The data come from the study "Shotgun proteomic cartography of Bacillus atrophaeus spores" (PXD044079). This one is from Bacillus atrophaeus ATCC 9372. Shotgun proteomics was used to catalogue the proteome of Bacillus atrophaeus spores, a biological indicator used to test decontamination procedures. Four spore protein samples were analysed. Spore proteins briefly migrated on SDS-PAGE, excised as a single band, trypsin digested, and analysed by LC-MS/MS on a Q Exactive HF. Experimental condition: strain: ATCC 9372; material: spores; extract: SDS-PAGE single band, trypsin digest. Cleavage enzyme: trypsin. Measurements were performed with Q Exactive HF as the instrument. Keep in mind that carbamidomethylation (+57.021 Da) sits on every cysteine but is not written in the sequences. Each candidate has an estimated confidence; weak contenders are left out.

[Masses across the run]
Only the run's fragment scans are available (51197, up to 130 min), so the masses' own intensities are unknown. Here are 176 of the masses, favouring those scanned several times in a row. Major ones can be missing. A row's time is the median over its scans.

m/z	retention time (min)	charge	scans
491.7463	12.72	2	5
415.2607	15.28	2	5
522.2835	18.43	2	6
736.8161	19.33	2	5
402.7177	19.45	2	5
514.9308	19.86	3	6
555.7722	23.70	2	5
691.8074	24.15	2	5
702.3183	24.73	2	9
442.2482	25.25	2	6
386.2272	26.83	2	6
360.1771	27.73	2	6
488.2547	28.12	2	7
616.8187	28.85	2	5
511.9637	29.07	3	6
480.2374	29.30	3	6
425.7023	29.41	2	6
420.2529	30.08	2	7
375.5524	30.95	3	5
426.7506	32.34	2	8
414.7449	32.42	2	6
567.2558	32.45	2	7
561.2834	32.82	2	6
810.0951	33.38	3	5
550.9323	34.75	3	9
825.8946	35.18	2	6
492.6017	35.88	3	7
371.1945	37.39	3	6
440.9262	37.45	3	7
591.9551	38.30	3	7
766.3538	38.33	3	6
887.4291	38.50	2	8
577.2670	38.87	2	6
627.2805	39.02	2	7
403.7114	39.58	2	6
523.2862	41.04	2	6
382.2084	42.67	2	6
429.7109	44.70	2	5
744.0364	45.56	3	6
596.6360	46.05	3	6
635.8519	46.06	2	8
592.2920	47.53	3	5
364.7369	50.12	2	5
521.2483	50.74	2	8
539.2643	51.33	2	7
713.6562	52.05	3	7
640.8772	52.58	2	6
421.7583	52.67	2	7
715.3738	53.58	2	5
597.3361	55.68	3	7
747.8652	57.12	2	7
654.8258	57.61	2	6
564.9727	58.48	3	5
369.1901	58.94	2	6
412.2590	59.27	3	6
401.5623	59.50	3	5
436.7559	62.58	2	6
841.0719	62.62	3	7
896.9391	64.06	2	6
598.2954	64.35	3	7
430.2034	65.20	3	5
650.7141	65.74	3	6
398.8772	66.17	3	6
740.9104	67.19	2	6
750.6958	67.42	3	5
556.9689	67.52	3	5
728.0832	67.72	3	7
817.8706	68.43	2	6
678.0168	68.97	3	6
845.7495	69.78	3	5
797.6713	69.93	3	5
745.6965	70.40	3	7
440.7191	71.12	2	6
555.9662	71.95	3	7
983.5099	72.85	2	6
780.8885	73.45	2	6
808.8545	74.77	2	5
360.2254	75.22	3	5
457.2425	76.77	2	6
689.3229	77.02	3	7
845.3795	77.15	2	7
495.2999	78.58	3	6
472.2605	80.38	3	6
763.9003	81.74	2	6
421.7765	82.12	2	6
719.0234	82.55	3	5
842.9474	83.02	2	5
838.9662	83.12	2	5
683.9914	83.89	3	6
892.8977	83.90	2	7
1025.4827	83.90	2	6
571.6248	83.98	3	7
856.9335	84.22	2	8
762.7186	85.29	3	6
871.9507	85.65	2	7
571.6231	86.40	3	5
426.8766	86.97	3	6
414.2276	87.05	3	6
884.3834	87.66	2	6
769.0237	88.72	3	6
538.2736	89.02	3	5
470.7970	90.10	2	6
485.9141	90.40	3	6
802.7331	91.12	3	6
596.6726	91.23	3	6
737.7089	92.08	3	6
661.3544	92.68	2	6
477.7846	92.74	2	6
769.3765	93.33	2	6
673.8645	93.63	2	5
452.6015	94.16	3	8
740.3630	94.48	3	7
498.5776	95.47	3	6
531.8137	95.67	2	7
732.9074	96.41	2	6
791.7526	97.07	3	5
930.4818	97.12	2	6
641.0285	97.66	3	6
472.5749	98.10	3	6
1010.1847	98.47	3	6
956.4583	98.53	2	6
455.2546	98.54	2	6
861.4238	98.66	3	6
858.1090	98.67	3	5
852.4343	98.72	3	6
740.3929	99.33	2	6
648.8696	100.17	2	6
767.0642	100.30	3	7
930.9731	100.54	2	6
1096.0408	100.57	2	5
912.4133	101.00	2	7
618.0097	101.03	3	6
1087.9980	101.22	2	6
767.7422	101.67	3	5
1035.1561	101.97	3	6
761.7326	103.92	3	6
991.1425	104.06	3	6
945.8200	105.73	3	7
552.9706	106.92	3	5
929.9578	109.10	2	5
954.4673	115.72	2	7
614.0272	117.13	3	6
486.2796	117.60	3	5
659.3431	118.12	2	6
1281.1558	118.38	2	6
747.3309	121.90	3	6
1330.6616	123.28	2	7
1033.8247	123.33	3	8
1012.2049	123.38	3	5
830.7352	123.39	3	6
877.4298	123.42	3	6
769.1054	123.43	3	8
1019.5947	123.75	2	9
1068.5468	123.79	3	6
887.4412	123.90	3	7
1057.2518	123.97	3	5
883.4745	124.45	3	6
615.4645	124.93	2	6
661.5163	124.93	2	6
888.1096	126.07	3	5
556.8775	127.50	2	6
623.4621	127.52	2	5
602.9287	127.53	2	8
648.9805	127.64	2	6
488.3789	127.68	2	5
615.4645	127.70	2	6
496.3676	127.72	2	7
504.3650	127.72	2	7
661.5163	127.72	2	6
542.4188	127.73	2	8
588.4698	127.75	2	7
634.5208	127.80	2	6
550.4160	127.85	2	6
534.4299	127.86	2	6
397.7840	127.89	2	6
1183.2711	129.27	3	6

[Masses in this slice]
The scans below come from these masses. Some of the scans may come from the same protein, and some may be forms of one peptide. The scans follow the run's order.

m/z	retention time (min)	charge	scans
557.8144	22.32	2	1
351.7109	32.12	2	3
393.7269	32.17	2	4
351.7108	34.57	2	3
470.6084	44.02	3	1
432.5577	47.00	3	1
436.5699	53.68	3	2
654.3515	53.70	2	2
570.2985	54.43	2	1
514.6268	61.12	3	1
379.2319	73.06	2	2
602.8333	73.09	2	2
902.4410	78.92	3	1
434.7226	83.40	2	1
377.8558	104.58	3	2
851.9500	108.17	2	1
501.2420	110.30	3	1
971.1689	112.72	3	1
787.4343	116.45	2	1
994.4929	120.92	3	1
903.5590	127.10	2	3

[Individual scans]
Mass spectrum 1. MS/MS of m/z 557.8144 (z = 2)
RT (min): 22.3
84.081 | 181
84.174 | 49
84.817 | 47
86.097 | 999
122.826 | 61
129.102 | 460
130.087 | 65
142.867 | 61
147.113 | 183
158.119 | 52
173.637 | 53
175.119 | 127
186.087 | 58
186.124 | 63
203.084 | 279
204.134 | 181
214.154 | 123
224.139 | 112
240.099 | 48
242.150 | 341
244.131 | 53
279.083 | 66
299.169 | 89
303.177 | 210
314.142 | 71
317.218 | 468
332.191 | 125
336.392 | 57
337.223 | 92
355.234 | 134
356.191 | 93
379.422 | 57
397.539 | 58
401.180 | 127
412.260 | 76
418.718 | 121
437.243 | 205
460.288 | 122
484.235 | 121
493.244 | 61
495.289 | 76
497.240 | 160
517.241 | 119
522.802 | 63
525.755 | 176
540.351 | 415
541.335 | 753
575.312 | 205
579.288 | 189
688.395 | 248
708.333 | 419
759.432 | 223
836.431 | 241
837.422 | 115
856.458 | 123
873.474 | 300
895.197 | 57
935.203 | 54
Call: AGINAIDKGQK
ID confidence: confident
Source protein: High affinity arginine ABC transporter permease (BATR1942_10295, A0ABN3ZAQ5)
Peak labels: 84.081: imm(K-NH3), 86.097: imm(L/I), 129.102: y1-H2O, 130.087: y1-NH3, 147.113: y1, 214.154: a3, 224.139: b3-H2O, 242.150: b3, 299.169: int. INA, 332.191: y3, 356.191: b4, 437.243: y8++, 460.288: y4, 575.312: y5, 688.395: y6, 759.432: y7, 856.458: y8-NH3, 873.474: y8

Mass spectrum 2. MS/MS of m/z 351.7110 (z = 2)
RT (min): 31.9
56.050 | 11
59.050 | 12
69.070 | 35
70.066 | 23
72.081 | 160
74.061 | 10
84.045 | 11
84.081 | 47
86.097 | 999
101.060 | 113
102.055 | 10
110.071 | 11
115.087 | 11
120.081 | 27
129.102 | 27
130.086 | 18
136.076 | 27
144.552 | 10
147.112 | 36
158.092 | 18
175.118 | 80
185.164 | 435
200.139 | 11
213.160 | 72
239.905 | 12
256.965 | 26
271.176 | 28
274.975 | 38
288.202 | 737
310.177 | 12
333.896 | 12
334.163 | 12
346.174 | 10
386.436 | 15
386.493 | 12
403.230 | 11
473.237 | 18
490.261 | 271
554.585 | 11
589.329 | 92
Call: KAADAVK
ID confidence: likely
Source protein: Polyketide synthase of type I (BATR1942_06410, A0ABN3Z9G6), if the peptide is right
Peak labels: 72.081: imm(V), 84.081: imm(K-NH3), 129.102: y1-H2O, 130.086: y1-NH3, 147.112: y1, 200.139: b2, 271.176: b3

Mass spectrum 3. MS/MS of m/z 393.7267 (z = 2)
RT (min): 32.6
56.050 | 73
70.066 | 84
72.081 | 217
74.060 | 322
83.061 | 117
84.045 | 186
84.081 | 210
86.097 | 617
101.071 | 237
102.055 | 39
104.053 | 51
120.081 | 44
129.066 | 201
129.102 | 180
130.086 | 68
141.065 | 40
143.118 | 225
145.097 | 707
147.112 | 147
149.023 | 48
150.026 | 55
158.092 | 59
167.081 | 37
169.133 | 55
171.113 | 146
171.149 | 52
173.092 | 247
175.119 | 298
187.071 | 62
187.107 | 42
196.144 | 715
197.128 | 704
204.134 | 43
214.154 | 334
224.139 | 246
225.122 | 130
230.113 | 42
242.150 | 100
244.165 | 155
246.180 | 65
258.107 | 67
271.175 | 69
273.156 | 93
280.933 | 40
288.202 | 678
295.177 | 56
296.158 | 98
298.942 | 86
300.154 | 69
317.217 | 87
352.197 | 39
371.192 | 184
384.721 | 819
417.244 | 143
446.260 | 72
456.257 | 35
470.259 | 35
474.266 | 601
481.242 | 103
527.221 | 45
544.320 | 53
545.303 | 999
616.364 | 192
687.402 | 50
Call: QLAGEIR
ID confidence: confident
Source protein: ATP synthase subunit delta (atpH, A0ABN3ZEQ1)
Peak labels: 84.045: imm(E-H2O), 86.097: imm(L/I), 101.071: a1, 102.055: imm(E), 129.066: int. AG, 158.092: y1-NH3, 175.119: y1, 187.071: int. GE, 214.154: a2, 224.139: b2-H2O, 225.122: b2-NH3, 242.150: b2, 258.107: int. AGE, 271.175: y2-NH3, 273.156: y5++, 288.202: y2, 295.177: b3-H2O, 296.158: b3-NH3, 300.154: int. GEI, 352.197: b4-H2O, 371.192: int. LAGE, 384.721: precursor-H2O++, 417.244: y3, 456.257: y4-H2O, 474.266: y4, 481.242: b5-H2O, 545.303: y5

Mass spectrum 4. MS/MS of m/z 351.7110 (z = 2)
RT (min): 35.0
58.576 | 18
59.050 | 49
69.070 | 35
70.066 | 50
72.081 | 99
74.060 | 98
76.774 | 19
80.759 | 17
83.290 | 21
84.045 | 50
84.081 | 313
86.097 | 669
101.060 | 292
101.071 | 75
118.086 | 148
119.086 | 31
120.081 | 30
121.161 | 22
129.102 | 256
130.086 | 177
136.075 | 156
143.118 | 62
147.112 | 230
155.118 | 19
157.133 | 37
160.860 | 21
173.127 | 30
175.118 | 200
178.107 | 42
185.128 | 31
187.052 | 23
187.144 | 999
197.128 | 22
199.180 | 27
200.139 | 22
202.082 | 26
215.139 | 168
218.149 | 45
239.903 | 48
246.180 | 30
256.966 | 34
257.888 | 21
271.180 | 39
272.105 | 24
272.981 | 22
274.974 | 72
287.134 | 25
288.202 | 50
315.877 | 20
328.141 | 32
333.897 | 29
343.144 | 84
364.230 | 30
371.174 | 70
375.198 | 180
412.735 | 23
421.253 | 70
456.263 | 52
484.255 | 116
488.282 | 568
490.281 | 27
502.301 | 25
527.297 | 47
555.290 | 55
Call: KAADAVK
ID confidence: probable
Source protein: Polyketide synthase of type I (BATR1942_06410, A0ABN3Z9G6)
Peak labels: 72.081: imm(V), 84.081: imm(K-NH3), 129.102: y1-H2O, 130.086: y1-NH3, 147.112: y1, 200.139: b2, 246.180: y2, 271.180: b3

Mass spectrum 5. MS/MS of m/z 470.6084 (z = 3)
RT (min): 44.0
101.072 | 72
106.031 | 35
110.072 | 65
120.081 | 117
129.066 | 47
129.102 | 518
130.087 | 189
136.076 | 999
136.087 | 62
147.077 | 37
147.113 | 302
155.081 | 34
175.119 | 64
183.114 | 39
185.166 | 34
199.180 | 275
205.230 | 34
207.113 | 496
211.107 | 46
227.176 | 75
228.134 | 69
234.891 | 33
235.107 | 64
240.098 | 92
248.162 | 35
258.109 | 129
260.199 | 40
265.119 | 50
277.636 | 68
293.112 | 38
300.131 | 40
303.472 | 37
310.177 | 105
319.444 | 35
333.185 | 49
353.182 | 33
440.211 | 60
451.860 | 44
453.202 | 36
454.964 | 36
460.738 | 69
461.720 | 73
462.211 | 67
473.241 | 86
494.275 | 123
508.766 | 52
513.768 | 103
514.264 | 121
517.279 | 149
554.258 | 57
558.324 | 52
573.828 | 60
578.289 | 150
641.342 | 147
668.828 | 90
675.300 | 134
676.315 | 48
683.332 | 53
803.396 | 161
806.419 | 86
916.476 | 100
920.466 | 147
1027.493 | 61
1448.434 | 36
Call: no peptide assigned

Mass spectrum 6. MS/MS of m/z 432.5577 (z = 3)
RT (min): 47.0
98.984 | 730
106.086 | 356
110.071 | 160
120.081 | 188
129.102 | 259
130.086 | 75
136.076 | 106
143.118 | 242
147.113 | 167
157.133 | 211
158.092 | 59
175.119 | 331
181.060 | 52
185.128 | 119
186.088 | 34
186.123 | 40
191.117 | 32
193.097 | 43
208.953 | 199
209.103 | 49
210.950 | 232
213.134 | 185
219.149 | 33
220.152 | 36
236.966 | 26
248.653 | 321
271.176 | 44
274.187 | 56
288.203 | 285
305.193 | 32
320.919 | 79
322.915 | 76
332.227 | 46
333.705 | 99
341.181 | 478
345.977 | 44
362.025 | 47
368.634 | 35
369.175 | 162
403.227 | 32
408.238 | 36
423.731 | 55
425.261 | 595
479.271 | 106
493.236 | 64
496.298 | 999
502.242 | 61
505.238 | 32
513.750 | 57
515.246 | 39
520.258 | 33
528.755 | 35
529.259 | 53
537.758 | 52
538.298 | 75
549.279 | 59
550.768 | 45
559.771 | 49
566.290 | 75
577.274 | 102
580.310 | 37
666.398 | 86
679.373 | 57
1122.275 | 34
Call: ENQTNRGAHIR
ID confidence: probable
Source protein: Polyketide synthase of type I (BATR1942_06410, A0ABN3Z9G6)
Peak labels: 110.071: imm(H), 158.092: y1-NH3, 175.119: y1, 213.134: y3++, 248.653: y4++, 271.176: y2-NH3, 288.203: y2, 408.238: y3-NH3, 425.261: y3, 479.271: y4-NH3, 496.298: y4

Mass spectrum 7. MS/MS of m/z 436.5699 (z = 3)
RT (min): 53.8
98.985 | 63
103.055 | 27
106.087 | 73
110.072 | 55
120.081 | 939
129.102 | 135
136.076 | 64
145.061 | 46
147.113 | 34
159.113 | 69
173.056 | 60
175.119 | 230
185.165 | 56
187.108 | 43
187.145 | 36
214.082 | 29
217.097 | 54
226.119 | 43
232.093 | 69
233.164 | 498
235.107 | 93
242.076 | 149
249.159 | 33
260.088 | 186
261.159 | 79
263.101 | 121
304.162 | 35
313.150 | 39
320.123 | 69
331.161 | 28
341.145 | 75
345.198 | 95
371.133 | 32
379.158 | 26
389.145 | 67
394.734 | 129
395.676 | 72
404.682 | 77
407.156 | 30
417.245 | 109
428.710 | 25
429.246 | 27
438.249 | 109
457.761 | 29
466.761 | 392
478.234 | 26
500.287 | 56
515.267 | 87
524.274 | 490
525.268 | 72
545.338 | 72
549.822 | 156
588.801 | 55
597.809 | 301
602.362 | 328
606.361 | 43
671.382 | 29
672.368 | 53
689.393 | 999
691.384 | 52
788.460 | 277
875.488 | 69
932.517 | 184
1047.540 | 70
Call: IFDGSVSGKLER
ID confidence: confident
Source protein: ATP synthase subunit delta (atpH, A0ABN3ZEQ1)
Peak labels: 120.081: imm(F), 145.061: int. GS, 159.113: int. SV-CO, 173.056: int. DG, 175.119: y1, 187.108: int. SV, 233.164: a2, 235.107: int. FD-CO, 242.076: int. DGS-H2O, 260.088: int. DGS, 261.159: b2, 263.101: int. FD, 304.162: y2, 320.123: int. FDG, 331.161: int. GSVS, 345.198: y6++, 394.734: y7++, 407.156: int. FDGS, 417.245: y3, 429.246: y8-H2O++, 438.249: y8++, 466.761: y9++, 515.267: y10-H2O++, 524.274: y10++, 545.338: y4, 588.801: y11-H2O++, 597.809: y11++, 602.362: y5, 671.382: y6-H2O, 672.368: y6-NH3, 689.393: y6, 788.460: y7, 875.488: y8, 932.517: y9, 1047.540: y10

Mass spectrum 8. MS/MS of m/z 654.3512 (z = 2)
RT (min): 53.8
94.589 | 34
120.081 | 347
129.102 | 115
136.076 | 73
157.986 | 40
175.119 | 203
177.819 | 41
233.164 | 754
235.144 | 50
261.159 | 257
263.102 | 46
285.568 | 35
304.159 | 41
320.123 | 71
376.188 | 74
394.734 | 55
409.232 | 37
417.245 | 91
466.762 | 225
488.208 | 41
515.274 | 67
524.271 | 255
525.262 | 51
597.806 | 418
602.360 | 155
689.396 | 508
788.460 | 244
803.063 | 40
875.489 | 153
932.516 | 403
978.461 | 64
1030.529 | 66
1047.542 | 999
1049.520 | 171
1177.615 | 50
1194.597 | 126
Same neutral mass as scan 7, in a different charge state and at about the same time. Recurring here: that scan's y7, y7++, y8, y9, y9++, y10, y10++ and y11++.
Call: IFDGSVSGKLER
ID confidence: confident
Source protein: ATP synthase subunit delta (atpH, A0ABN3ZEQ1)
Peak labels: 120.081: imm(F), 175.119: y1, 233.164: a2, 261.159: b2, 263.102: int. FD, 304.159: y2, 320.123: int. FDG, 376.188: b3, 394.734: y7++, 417.245: y3, 466.762: y9++, 515.274: y10-H2O++, 524.271: y10++, 597.806: y11++, 602.360: y5, 689.396: y6, 788.460: y7, 875.489: y8, 932.516: y9, 1030.529: y10-NH3, 1047.542: y10, 1194.597: y11

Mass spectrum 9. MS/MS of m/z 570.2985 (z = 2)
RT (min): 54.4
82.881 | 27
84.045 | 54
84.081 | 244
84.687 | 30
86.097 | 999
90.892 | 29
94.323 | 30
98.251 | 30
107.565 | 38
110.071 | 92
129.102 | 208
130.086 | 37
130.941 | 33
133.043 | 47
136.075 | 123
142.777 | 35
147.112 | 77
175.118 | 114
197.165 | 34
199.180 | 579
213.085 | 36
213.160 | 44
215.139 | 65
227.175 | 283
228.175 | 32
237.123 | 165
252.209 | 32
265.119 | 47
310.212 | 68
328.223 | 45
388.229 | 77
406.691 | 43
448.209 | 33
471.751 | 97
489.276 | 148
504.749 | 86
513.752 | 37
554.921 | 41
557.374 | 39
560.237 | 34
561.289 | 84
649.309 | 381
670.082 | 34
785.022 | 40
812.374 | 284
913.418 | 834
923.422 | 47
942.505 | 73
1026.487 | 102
Call: ILTYCTGGVR
ID confidence: confident
Source protein: tRNA uridine(34) hydroxylase (trhO, A0ABN3ZL41)
Peak labels: 86.097: imm(L/I), 133.043: imm(C(cam)), 136.075: imm(Y), 175.118: y1, 199.180: a2, 215.139: int. LT, 227.175: b2, 237.123: int. TY-CO, 265.119: int. TY, 310.212: b3-H2O, 328.223: b3, 388.229: y4, 406.691: y7++, 448.209: y8-H2O++, 489.276: y5, 504.749: y9-H2O++, 513.752: y9++, 561.289: precursor-H2O++, 649.309: y6, 812.374: y7, 913.418: y8, 1026.487: y9

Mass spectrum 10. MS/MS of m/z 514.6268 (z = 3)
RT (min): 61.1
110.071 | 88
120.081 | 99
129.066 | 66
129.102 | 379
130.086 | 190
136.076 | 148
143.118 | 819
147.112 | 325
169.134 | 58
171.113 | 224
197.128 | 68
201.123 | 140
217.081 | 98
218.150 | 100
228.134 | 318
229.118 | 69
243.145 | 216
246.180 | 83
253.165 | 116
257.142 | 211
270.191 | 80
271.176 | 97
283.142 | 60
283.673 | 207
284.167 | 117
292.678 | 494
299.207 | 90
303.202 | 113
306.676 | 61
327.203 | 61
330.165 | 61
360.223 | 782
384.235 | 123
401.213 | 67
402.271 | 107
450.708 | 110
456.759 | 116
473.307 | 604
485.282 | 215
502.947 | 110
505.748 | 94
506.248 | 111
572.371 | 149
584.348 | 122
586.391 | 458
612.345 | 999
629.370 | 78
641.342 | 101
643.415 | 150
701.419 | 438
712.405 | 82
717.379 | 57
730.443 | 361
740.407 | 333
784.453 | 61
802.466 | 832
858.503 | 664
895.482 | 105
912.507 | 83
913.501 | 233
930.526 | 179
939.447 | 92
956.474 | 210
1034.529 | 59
Call: IRNEVQTDLIGGVK
ID confidence: confident
Source protein: ATP synthase subunit delta (atpH, A0ABN3ZEQ1)
Peak labels: 129.102: y1-H2O, 130.086: y1-NH3, 143.118: int. IG-CO, 147.112: y1, 171.113: int. IG, 201.123: int. EV-CO, 217.081: int. TD, 228.134: int. VQ, 229.118: int. EV, 246.180: y2, 253.165: b2-NH3, 257.142: b4++, 270.191: b2, 303.202: y3, 306.676: b5++, 327.203: int. IGGV, 330.165: int. TDL, 360.223: y4, 384.235: b3, 456.759: y9-H2O++, 473.307: y5, 584.348: a5, 586.391: y6, 612.345: b5, 701.419: y7, 712.405: a6, 740.407: b6, 784.453: y8-H2O, 802.466: y8, 912.507: y9-H2O, 913.501: y9-NH3, 930.526: y9, 939.447: b8-NH3, 956.474: b8

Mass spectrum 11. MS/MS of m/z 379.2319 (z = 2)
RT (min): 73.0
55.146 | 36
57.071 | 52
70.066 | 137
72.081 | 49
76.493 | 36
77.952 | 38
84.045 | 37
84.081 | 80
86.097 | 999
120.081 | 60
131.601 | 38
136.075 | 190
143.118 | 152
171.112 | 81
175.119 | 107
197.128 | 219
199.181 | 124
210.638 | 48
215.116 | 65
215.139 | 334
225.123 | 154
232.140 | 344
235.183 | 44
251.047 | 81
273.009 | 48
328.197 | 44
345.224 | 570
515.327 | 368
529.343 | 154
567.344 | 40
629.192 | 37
Call: ELGLLGR
ID confidence: confident
Source protein: tRNA uridine(34) hydroxylase (trhO, A0ABN3ZL41)
Peak labels: 84.045: imm(E-H2O), 86.097: imm(L/I), 143.118: int. LG-CO, 171.112: int. LG, 175.119: y1, 215.116: y2-NH3, 215.139: a2, 225.123: b2-H2O, 232.140: y2, 328.197: y3-NH3, 345.224: y3, 515.327: y5

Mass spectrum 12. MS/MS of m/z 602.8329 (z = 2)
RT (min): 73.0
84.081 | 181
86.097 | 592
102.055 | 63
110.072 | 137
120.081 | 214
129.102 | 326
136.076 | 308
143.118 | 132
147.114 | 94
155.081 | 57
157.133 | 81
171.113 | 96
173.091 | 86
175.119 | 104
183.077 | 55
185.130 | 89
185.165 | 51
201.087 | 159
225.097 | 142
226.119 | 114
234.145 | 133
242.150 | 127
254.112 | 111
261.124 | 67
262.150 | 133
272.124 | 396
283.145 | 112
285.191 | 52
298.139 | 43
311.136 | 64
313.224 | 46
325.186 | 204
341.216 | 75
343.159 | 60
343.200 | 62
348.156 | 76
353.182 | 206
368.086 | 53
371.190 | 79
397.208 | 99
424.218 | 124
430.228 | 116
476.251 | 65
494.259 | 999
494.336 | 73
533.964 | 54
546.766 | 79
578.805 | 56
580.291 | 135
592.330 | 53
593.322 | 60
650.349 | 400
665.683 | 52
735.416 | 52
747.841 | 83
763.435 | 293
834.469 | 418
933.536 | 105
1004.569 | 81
Call: EAAVALGVPYSK
ID confidence: confident
Source protein: High affinity arginine ABC transporter permease (BATR1942_10295, A0ABN3ZAQ5)
Peak labels: 84.081: imm(K-NH3), 86.097: imm(L/I), 102.055: a1, 129.102: y1-H2O, 136.076: imm(Y), 143.118: int. AV-CO, 147.114: y1, 157.133: int. AL-CO, 171.113: int. AV, 173.091: a2, 183.077: b2-H2O, 185.130: int. AL, 201.087: b2, 234.145: y2, 242.150: int. AAV, 254.112: b3-H2O, 261.124: int. PY, 272.124: b3, 341.216: int. VALG, 348.156: int. PYS, 353.182: b4-H2O, 371.190: b4, 397.208: y3, 424.218: b5-H2O, 476.251: y4-H2O, 494.259: y4, 593.322: y5, 650.349: y6, 763.435: y7, 834.469: y8, 933.536: y9, 1004.569: y10

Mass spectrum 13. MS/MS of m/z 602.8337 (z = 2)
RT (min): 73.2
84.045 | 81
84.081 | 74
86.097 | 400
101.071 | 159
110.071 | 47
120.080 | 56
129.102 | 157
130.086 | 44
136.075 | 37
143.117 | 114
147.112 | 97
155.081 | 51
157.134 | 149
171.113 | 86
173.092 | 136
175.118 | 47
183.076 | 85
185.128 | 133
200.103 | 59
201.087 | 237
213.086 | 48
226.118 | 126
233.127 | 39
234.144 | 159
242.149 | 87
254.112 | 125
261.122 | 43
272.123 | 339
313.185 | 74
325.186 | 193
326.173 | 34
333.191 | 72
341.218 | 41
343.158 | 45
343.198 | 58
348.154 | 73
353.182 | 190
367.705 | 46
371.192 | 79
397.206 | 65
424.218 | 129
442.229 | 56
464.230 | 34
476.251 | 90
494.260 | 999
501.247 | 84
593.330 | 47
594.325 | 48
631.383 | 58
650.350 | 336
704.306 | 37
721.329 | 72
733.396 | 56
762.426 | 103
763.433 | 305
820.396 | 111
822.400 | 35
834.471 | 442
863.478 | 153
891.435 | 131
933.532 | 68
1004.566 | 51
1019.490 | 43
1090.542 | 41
The same precursor as scan 12 and at about the same time. Shared peaks include scan 12's y2, y3, y4, y5, y6, y7, y8 and y9.
Call: EAAVALGVPYSK
ID confidence: confident
Source protein: High affinity arginine ABC transporter permease (BATR1942_10295, A0ABN3ZAQ5)
Peak labels: 84.045: imm(E-H2O), 84.081: imm(K-NH3), 86.097: imm(L/I), 129.102: y1-H2O, 130.086: y1-NH3, 136.075: imm(Y), 143.117: int. AV-CO, 147.112: y1, 171.113: int. AV, 173.092: a2, 183.076: b2-H2O, 201.087: b2, 233.127: int. PY-CO, 234.144: y2, 242.149: int. AAV, 254.112: b3-H2O, 261.122: int. PY, 272.123: b3, 341.218: int. VALG, 343.198: a4, 348.154: int. PYS, 353.182: b4-H2O, 371.192: b4, 397.206: y3, 424.218: b5-H2O, 442.229: b5, 476.251: y4-H2O, 494.260: y4, 593.330: y5, 650.350: y6, 763.433: y7, 834.471: y8, 933.532: y9
Looks chimeric with: IAQAVQEMWK (2+), giving 185.128: b2, 313.185: b3, 333.191: y2, 464.230: y3, 721.329: y5, 820.396: y6, 891.435: y7, 1019.490: y8

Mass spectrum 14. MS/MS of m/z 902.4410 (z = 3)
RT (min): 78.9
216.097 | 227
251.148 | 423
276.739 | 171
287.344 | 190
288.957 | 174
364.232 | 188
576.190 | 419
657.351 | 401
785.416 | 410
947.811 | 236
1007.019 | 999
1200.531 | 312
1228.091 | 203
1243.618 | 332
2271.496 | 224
Call: EGYEDVSQLDGGIVTYGKHPEVQGK
ID confidence: possible
Source protein: tRNA uridine(34) hydroxylase (trhO, A0ABN3ZL41), if the peptide is right
Peak labels: 216.097: int. SQ, 576.190: b5-H2O, 657.351: y6, 785.416: y15++, 1007.019: y19++, 1243.618: y11

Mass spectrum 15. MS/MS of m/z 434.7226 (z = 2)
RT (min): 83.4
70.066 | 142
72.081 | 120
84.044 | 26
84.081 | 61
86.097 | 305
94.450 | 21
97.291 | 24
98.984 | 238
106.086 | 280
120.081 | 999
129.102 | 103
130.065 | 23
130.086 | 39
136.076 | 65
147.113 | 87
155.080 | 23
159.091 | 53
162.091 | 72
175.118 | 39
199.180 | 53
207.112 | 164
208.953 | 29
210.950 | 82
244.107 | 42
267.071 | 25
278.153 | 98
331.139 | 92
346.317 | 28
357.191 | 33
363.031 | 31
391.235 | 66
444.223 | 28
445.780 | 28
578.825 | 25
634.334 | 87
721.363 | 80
Call: FSGWLMK
ID confidence: confident
Source protein: tRNA uridine(34) hydroxylase (trhO, A0ABN3ZL41)
Peak labels: 84.081: imm(K-NH3), 86.097: imm(L/I), 120.081: imm(F), 129.102: y1-H2O, 130.086: y1-NH3, 147.113: y1, 159.091: imm(W), 207.112: a2, 244.107: int. GW, 278.153: y2, 331.139: int. SGW, 357.191: int. GWL, 391.235: y3, 444.223: int. SGWL, 634.334: y5, 721.363: y6

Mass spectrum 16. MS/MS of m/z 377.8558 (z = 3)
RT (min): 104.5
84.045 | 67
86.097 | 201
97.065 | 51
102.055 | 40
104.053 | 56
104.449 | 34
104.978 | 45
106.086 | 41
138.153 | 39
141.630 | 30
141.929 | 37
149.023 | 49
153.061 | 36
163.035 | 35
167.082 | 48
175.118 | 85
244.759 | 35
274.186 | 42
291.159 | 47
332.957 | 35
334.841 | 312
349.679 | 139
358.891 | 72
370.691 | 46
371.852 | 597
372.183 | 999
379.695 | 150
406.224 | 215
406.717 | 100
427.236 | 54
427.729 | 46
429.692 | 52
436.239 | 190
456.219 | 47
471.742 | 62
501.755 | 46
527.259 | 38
Call: ENKRNAEDR
ID confidence: likely
Source protein: Polyketide synthase of type I (BATR1942_06410, A0ABN3Z9G6), if the peptide is right
Peak labels: 84.045: imm(E-H2O), 102.055: a1, 175.118: y1, 334.841: y8+++, 371.852: precursor-H2O+++, 372.183: b3, 501.755: y8++

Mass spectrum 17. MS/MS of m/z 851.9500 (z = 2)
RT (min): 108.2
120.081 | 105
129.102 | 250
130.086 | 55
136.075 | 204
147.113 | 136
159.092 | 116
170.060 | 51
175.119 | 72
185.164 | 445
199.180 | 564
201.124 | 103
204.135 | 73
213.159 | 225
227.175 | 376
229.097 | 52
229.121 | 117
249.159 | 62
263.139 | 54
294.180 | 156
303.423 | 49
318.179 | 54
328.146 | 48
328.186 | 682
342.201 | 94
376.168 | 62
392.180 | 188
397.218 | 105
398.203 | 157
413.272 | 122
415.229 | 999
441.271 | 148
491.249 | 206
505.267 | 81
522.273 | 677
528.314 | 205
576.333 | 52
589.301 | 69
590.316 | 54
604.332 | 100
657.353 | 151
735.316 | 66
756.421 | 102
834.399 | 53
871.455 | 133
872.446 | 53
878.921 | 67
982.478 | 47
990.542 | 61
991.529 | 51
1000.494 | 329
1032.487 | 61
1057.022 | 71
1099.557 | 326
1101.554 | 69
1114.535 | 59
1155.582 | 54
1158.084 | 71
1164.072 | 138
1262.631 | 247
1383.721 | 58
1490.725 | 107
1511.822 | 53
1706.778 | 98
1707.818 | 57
Call: VIDLYVEDVELPNGK
ID confidence: confident
Source protein: ADP-ribose pyrophosphatase (BATR1942_10090, A0ABM5LYD1)
Peak labels: 129.102: y1-H2O, 130.086: y1-NH3, 136.075: imm(Y), 147.113: y1, 185.164: a2, 204.135: y2, 213.159: b2, 263.139: int. YV, 318.179: y3, 328.186: b3, 342.201: int. IDL, 392.180: int. DLY, 397.218: y4-H2O, 398.203: y4-NH3, 413.272: a4, 415.229: y4, 441.271: b4, 491.249: int. DLYV, 505.267: int. IDLY, 528.314: y5, 604.332: b5, 657.353: y6, 756.421: y7, 871.455: y8, 982.478: y9-H2O, 1000.494: y9, 1099.557: y10, 1262.631: y11, 1490.725: y13

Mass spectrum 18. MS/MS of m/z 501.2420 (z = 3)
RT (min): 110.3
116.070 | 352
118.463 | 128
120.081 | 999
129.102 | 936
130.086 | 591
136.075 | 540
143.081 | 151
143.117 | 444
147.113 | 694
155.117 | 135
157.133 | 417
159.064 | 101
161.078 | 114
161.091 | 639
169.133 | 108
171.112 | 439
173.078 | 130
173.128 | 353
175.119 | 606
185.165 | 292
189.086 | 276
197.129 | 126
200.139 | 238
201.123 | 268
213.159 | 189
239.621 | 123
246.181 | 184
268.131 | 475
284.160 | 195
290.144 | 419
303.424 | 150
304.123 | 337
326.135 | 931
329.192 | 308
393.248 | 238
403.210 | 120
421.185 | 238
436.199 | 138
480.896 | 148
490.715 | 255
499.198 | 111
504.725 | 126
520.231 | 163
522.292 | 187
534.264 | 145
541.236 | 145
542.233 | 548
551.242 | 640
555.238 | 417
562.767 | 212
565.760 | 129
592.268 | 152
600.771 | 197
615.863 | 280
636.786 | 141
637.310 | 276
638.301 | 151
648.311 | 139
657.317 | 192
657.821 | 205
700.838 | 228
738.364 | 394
Call: TSIVPDLTDEFVK + a calcium ion in place of two protons (+37.947 Da) (site open)
ID confidence: probable
Source protein: ATP synthase subunit delta (atpH, A0ABN3ZEQ1)
Peak labels: 120.081: imm(F), 129.102: y1-H2O, 130.086: y1-NH3, 147.113: y1, 161.091: a2, 189.086: b2, 197.129: y3++, 246.181: y2, 284.160: b3-H2O, 393.248: y3, 522.292: y4, 542.233: y9-H2O++, 551.242: y9++, 592.268: y10-NH3++, 600.771: y10++, 648.311: y11-H2O++, 657.317: y11++, 657.821: y11++ isotope, 700.838: y12++, 738.364: y6

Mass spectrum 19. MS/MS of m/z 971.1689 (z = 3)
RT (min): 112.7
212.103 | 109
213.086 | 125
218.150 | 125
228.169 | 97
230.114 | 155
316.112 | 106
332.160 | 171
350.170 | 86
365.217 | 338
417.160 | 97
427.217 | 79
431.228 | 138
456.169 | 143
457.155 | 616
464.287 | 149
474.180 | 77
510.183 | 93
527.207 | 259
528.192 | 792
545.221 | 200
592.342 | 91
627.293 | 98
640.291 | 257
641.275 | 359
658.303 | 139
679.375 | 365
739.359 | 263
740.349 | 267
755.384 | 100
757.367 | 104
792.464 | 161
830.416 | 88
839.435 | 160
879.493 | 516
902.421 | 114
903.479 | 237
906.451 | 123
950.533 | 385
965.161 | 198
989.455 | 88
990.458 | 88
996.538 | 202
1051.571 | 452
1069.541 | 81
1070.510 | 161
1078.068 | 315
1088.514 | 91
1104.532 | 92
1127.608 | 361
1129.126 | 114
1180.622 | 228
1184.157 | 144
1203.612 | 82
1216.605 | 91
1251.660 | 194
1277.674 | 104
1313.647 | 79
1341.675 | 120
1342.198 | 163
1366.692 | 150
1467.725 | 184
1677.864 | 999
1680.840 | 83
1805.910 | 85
Call: QTEDAIVYSVKPLTDAETASLSQVFAK
ID confidence: confident
Source protein: ATP synthase subunit delta (atpH, A0ABN3ZEQ1)
Peak labels: 212.103: b2-H2O, 213.086: b2-NH3, 218.150: y2, 228.169: int. VK, 230.114: b2, 316.112: int. EDA, 332.160: int. VYS-H2O, 350.170: int. VYS, 365.217: y3, 417.160: int. TEDA, 427.217: int. PLTD, 456.169: b4-H2O, 457.155: b4-NH3, 464.287: y4, 474.180: b4, 527.207: b5-H2O, 528.192: b5-NH3, 545.221: b5, 592.342: y5, 640.291: b6-H2O, 641.275: b6-NH3, 658.303: b6, 679.375: y6, 739.359: b7-H2O, 740.349: b7-NH3, 757.367: b7, 792.464: y7, 839.435: y16++, 879.493: y8, 902.421: b8-H2O, 903.479: y17++, 950.533: y9, 965.161: precursor-H2O+++, 989.455: b9-H2O, 990.458: b9-NH3, 996.538: y19++, 1051.571: y10, 1069.541: y20-NH3++, 1078.068: y20++, 1088.514: b10-H2O, 1127.608: y21++, 1180.622: y11, 1184.157: y22++, 1216.605: b11-H2O, 1251.660: y12, 1341.675: y25++, 1366.692: y13, 1467.725: y14, 1677.864: y16

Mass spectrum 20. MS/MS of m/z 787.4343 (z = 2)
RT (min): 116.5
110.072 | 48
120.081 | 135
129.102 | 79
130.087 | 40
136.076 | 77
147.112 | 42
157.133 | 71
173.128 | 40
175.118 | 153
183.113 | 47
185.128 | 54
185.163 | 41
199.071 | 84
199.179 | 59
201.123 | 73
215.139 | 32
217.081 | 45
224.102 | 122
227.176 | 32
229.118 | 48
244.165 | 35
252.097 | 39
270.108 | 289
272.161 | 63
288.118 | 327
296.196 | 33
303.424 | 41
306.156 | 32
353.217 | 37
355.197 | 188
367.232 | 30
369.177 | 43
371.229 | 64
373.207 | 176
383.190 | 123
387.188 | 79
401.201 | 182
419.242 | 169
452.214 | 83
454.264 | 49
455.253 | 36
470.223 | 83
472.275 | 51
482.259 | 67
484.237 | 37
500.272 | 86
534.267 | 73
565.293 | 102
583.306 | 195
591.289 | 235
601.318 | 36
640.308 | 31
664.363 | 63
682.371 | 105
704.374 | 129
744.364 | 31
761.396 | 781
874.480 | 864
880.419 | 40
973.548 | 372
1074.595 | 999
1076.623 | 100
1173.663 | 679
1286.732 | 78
Call: ESAIVTVIGLGDIMR
ID confidence: confident
Source protein: High affinity arginine ABC transporter permease (BATR1942_10295, A0ABN3ZAQ5)
Peak labels: 157.133: int. AI-CO, 173.128: int. VT-CO, 175.118: y1, 183.113: int. VT-H2O, 185.128: int. AI, 199.071: b2-H2O, 201.123: int. VT, 217.081: b2, 229.118: int. DI, 270.108: b3-H2O, 272.161: int. SAI, 288.118: b3, 306.156: y2, 371.229: int. SAIV, 373.207: a4, 383.190: b4-H2O, 401.201: b4, 419.242: y3, 472.275: a5, 482.259: b5-H2O, 500.272: b5, 534.267: y4, 583.306: b6-H2O, 591.289: y5, 601.318: b6, 682.371: b7-H2O, 704.374: y6, 744.364: y7-NH3, 761.396: y7, 874.480: y8, 973.548: y9, 1074.595: y10, 1173.663: y11

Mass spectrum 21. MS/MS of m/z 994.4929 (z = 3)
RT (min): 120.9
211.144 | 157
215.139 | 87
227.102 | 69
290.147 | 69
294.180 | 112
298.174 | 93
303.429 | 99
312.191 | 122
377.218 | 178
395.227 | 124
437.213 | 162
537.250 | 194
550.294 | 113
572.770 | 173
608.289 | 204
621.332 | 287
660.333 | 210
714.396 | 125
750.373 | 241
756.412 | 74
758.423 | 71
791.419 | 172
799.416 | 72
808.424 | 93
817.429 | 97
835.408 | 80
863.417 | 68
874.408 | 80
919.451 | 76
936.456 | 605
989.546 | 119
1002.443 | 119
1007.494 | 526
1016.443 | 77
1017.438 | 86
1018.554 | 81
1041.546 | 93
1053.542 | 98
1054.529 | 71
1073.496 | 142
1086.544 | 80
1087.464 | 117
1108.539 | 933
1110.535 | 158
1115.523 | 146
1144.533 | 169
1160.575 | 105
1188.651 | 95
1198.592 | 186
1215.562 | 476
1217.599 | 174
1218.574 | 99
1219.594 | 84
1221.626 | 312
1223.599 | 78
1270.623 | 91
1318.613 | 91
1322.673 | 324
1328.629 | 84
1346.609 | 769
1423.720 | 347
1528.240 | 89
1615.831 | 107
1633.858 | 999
Call: unidentified

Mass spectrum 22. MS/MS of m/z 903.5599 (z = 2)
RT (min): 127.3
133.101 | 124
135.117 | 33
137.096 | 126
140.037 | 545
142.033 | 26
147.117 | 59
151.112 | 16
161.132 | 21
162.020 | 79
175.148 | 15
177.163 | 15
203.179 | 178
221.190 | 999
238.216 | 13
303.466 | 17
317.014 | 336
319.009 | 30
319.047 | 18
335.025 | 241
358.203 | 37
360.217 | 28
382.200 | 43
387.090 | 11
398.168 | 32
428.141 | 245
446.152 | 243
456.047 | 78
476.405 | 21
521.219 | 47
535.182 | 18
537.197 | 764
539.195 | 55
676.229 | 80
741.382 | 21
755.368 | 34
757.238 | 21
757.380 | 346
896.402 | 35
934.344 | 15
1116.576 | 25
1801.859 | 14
Call: no confident match

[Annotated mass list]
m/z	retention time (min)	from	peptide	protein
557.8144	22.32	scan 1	AGINAIDKGQK	High affinity arginine ABC transporter permease (A0ABN3ZAQ5)
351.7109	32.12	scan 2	KAADAVK (uncertain)	Polyketide synthase of type I (A0ABN3Z9G6), if the peptide is right
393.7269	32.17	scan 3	QLAGEIR	atpH
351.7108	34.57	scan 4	KAADAVK	Polyketide synthase of type I (A0ABN3Z9G6)
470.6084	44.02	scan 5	not assigned	-
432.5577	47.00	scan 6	ENQTNRGAHIR	Polyketide synthase of type I (A0ABN3Z9G6)
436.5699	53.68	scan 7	IFDGSVSGKLER	atpH
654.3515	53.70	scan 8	IFDGSVSGKLER	atpH
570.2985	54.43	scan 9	ILTYCTGGVR	trhO
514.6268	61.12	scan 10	IRNEVQTDLIGGVK	atpH
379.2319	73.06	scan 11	ELGLLGR	trhO
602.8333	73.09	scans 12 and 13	EAAVALGVPYSK	High affinity arginine ABC transporter permease (A0ABN3ZAQ5)
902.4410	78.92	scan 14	EGYEDVSQLDGGIVTYGKHPEVQGK (uncertain)	trhO, if the peptide is right
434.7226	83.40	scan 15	FSGWLMK	trhO
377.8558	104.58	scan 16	ENKRNAEDR (uncertain)	Polyketide synthase of type I (A0ABN3Z9G6), if the peptide is right
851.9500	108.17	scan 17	VIDLYVEDVELPNGK	ADP-ribose pyrophosphatase (A0ABM5LYD1)
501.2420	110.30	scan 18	TSIVPDLTDEFVK, carrying a calcium ion in place of two protons (+37.947 Da) at an undetermined site	atpH
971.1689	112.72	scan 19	QTEDAIVYSVKPLTDAETASLSQVFAK	atpH
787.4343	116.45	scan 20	ESAIVTVIGLGDIMR	High affinity arginine ABC transporter permease (A0ABN3ZAQ5)
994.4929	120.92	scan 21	not assigned	-
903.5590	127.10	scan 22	not assigned	-

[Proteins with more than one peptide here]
- Scans 1, 12, 13 and 20: 3 peptides of High affinity arginine ABC transporter permease (BATR1942_10295, A0ABN3ZAQ5). These scans cover residues 110-132 and 160-174 of its 219 residues.
- Scans 3, 7, 8, 10, 18 and 19: 5 peptides of ATP synthase subunit delta (atpH, A0ABN3ZEQ1). These scans cover residues 86-98, 105-131, 140-153, 160-171 and 175-181 of its 181 residues.
- Scans 4 and 6: 2 peptides of Polyketide synthase of type I (BATR1942_06410, A0ABN3Z9G6). These scans cover residues 1362-1368 and 2165-2175 of its 5517 residues. Scans 2 and 16 may belong here too.
- Scans 9, 11 and 15: 3 peptides of tRNA uridine(34) hydroxylase (trhO, A0ABN3ZL41). These scans cover residues 32-38, 175-184 and 188-194 of its 322 residues. Scan 14 may belong here too.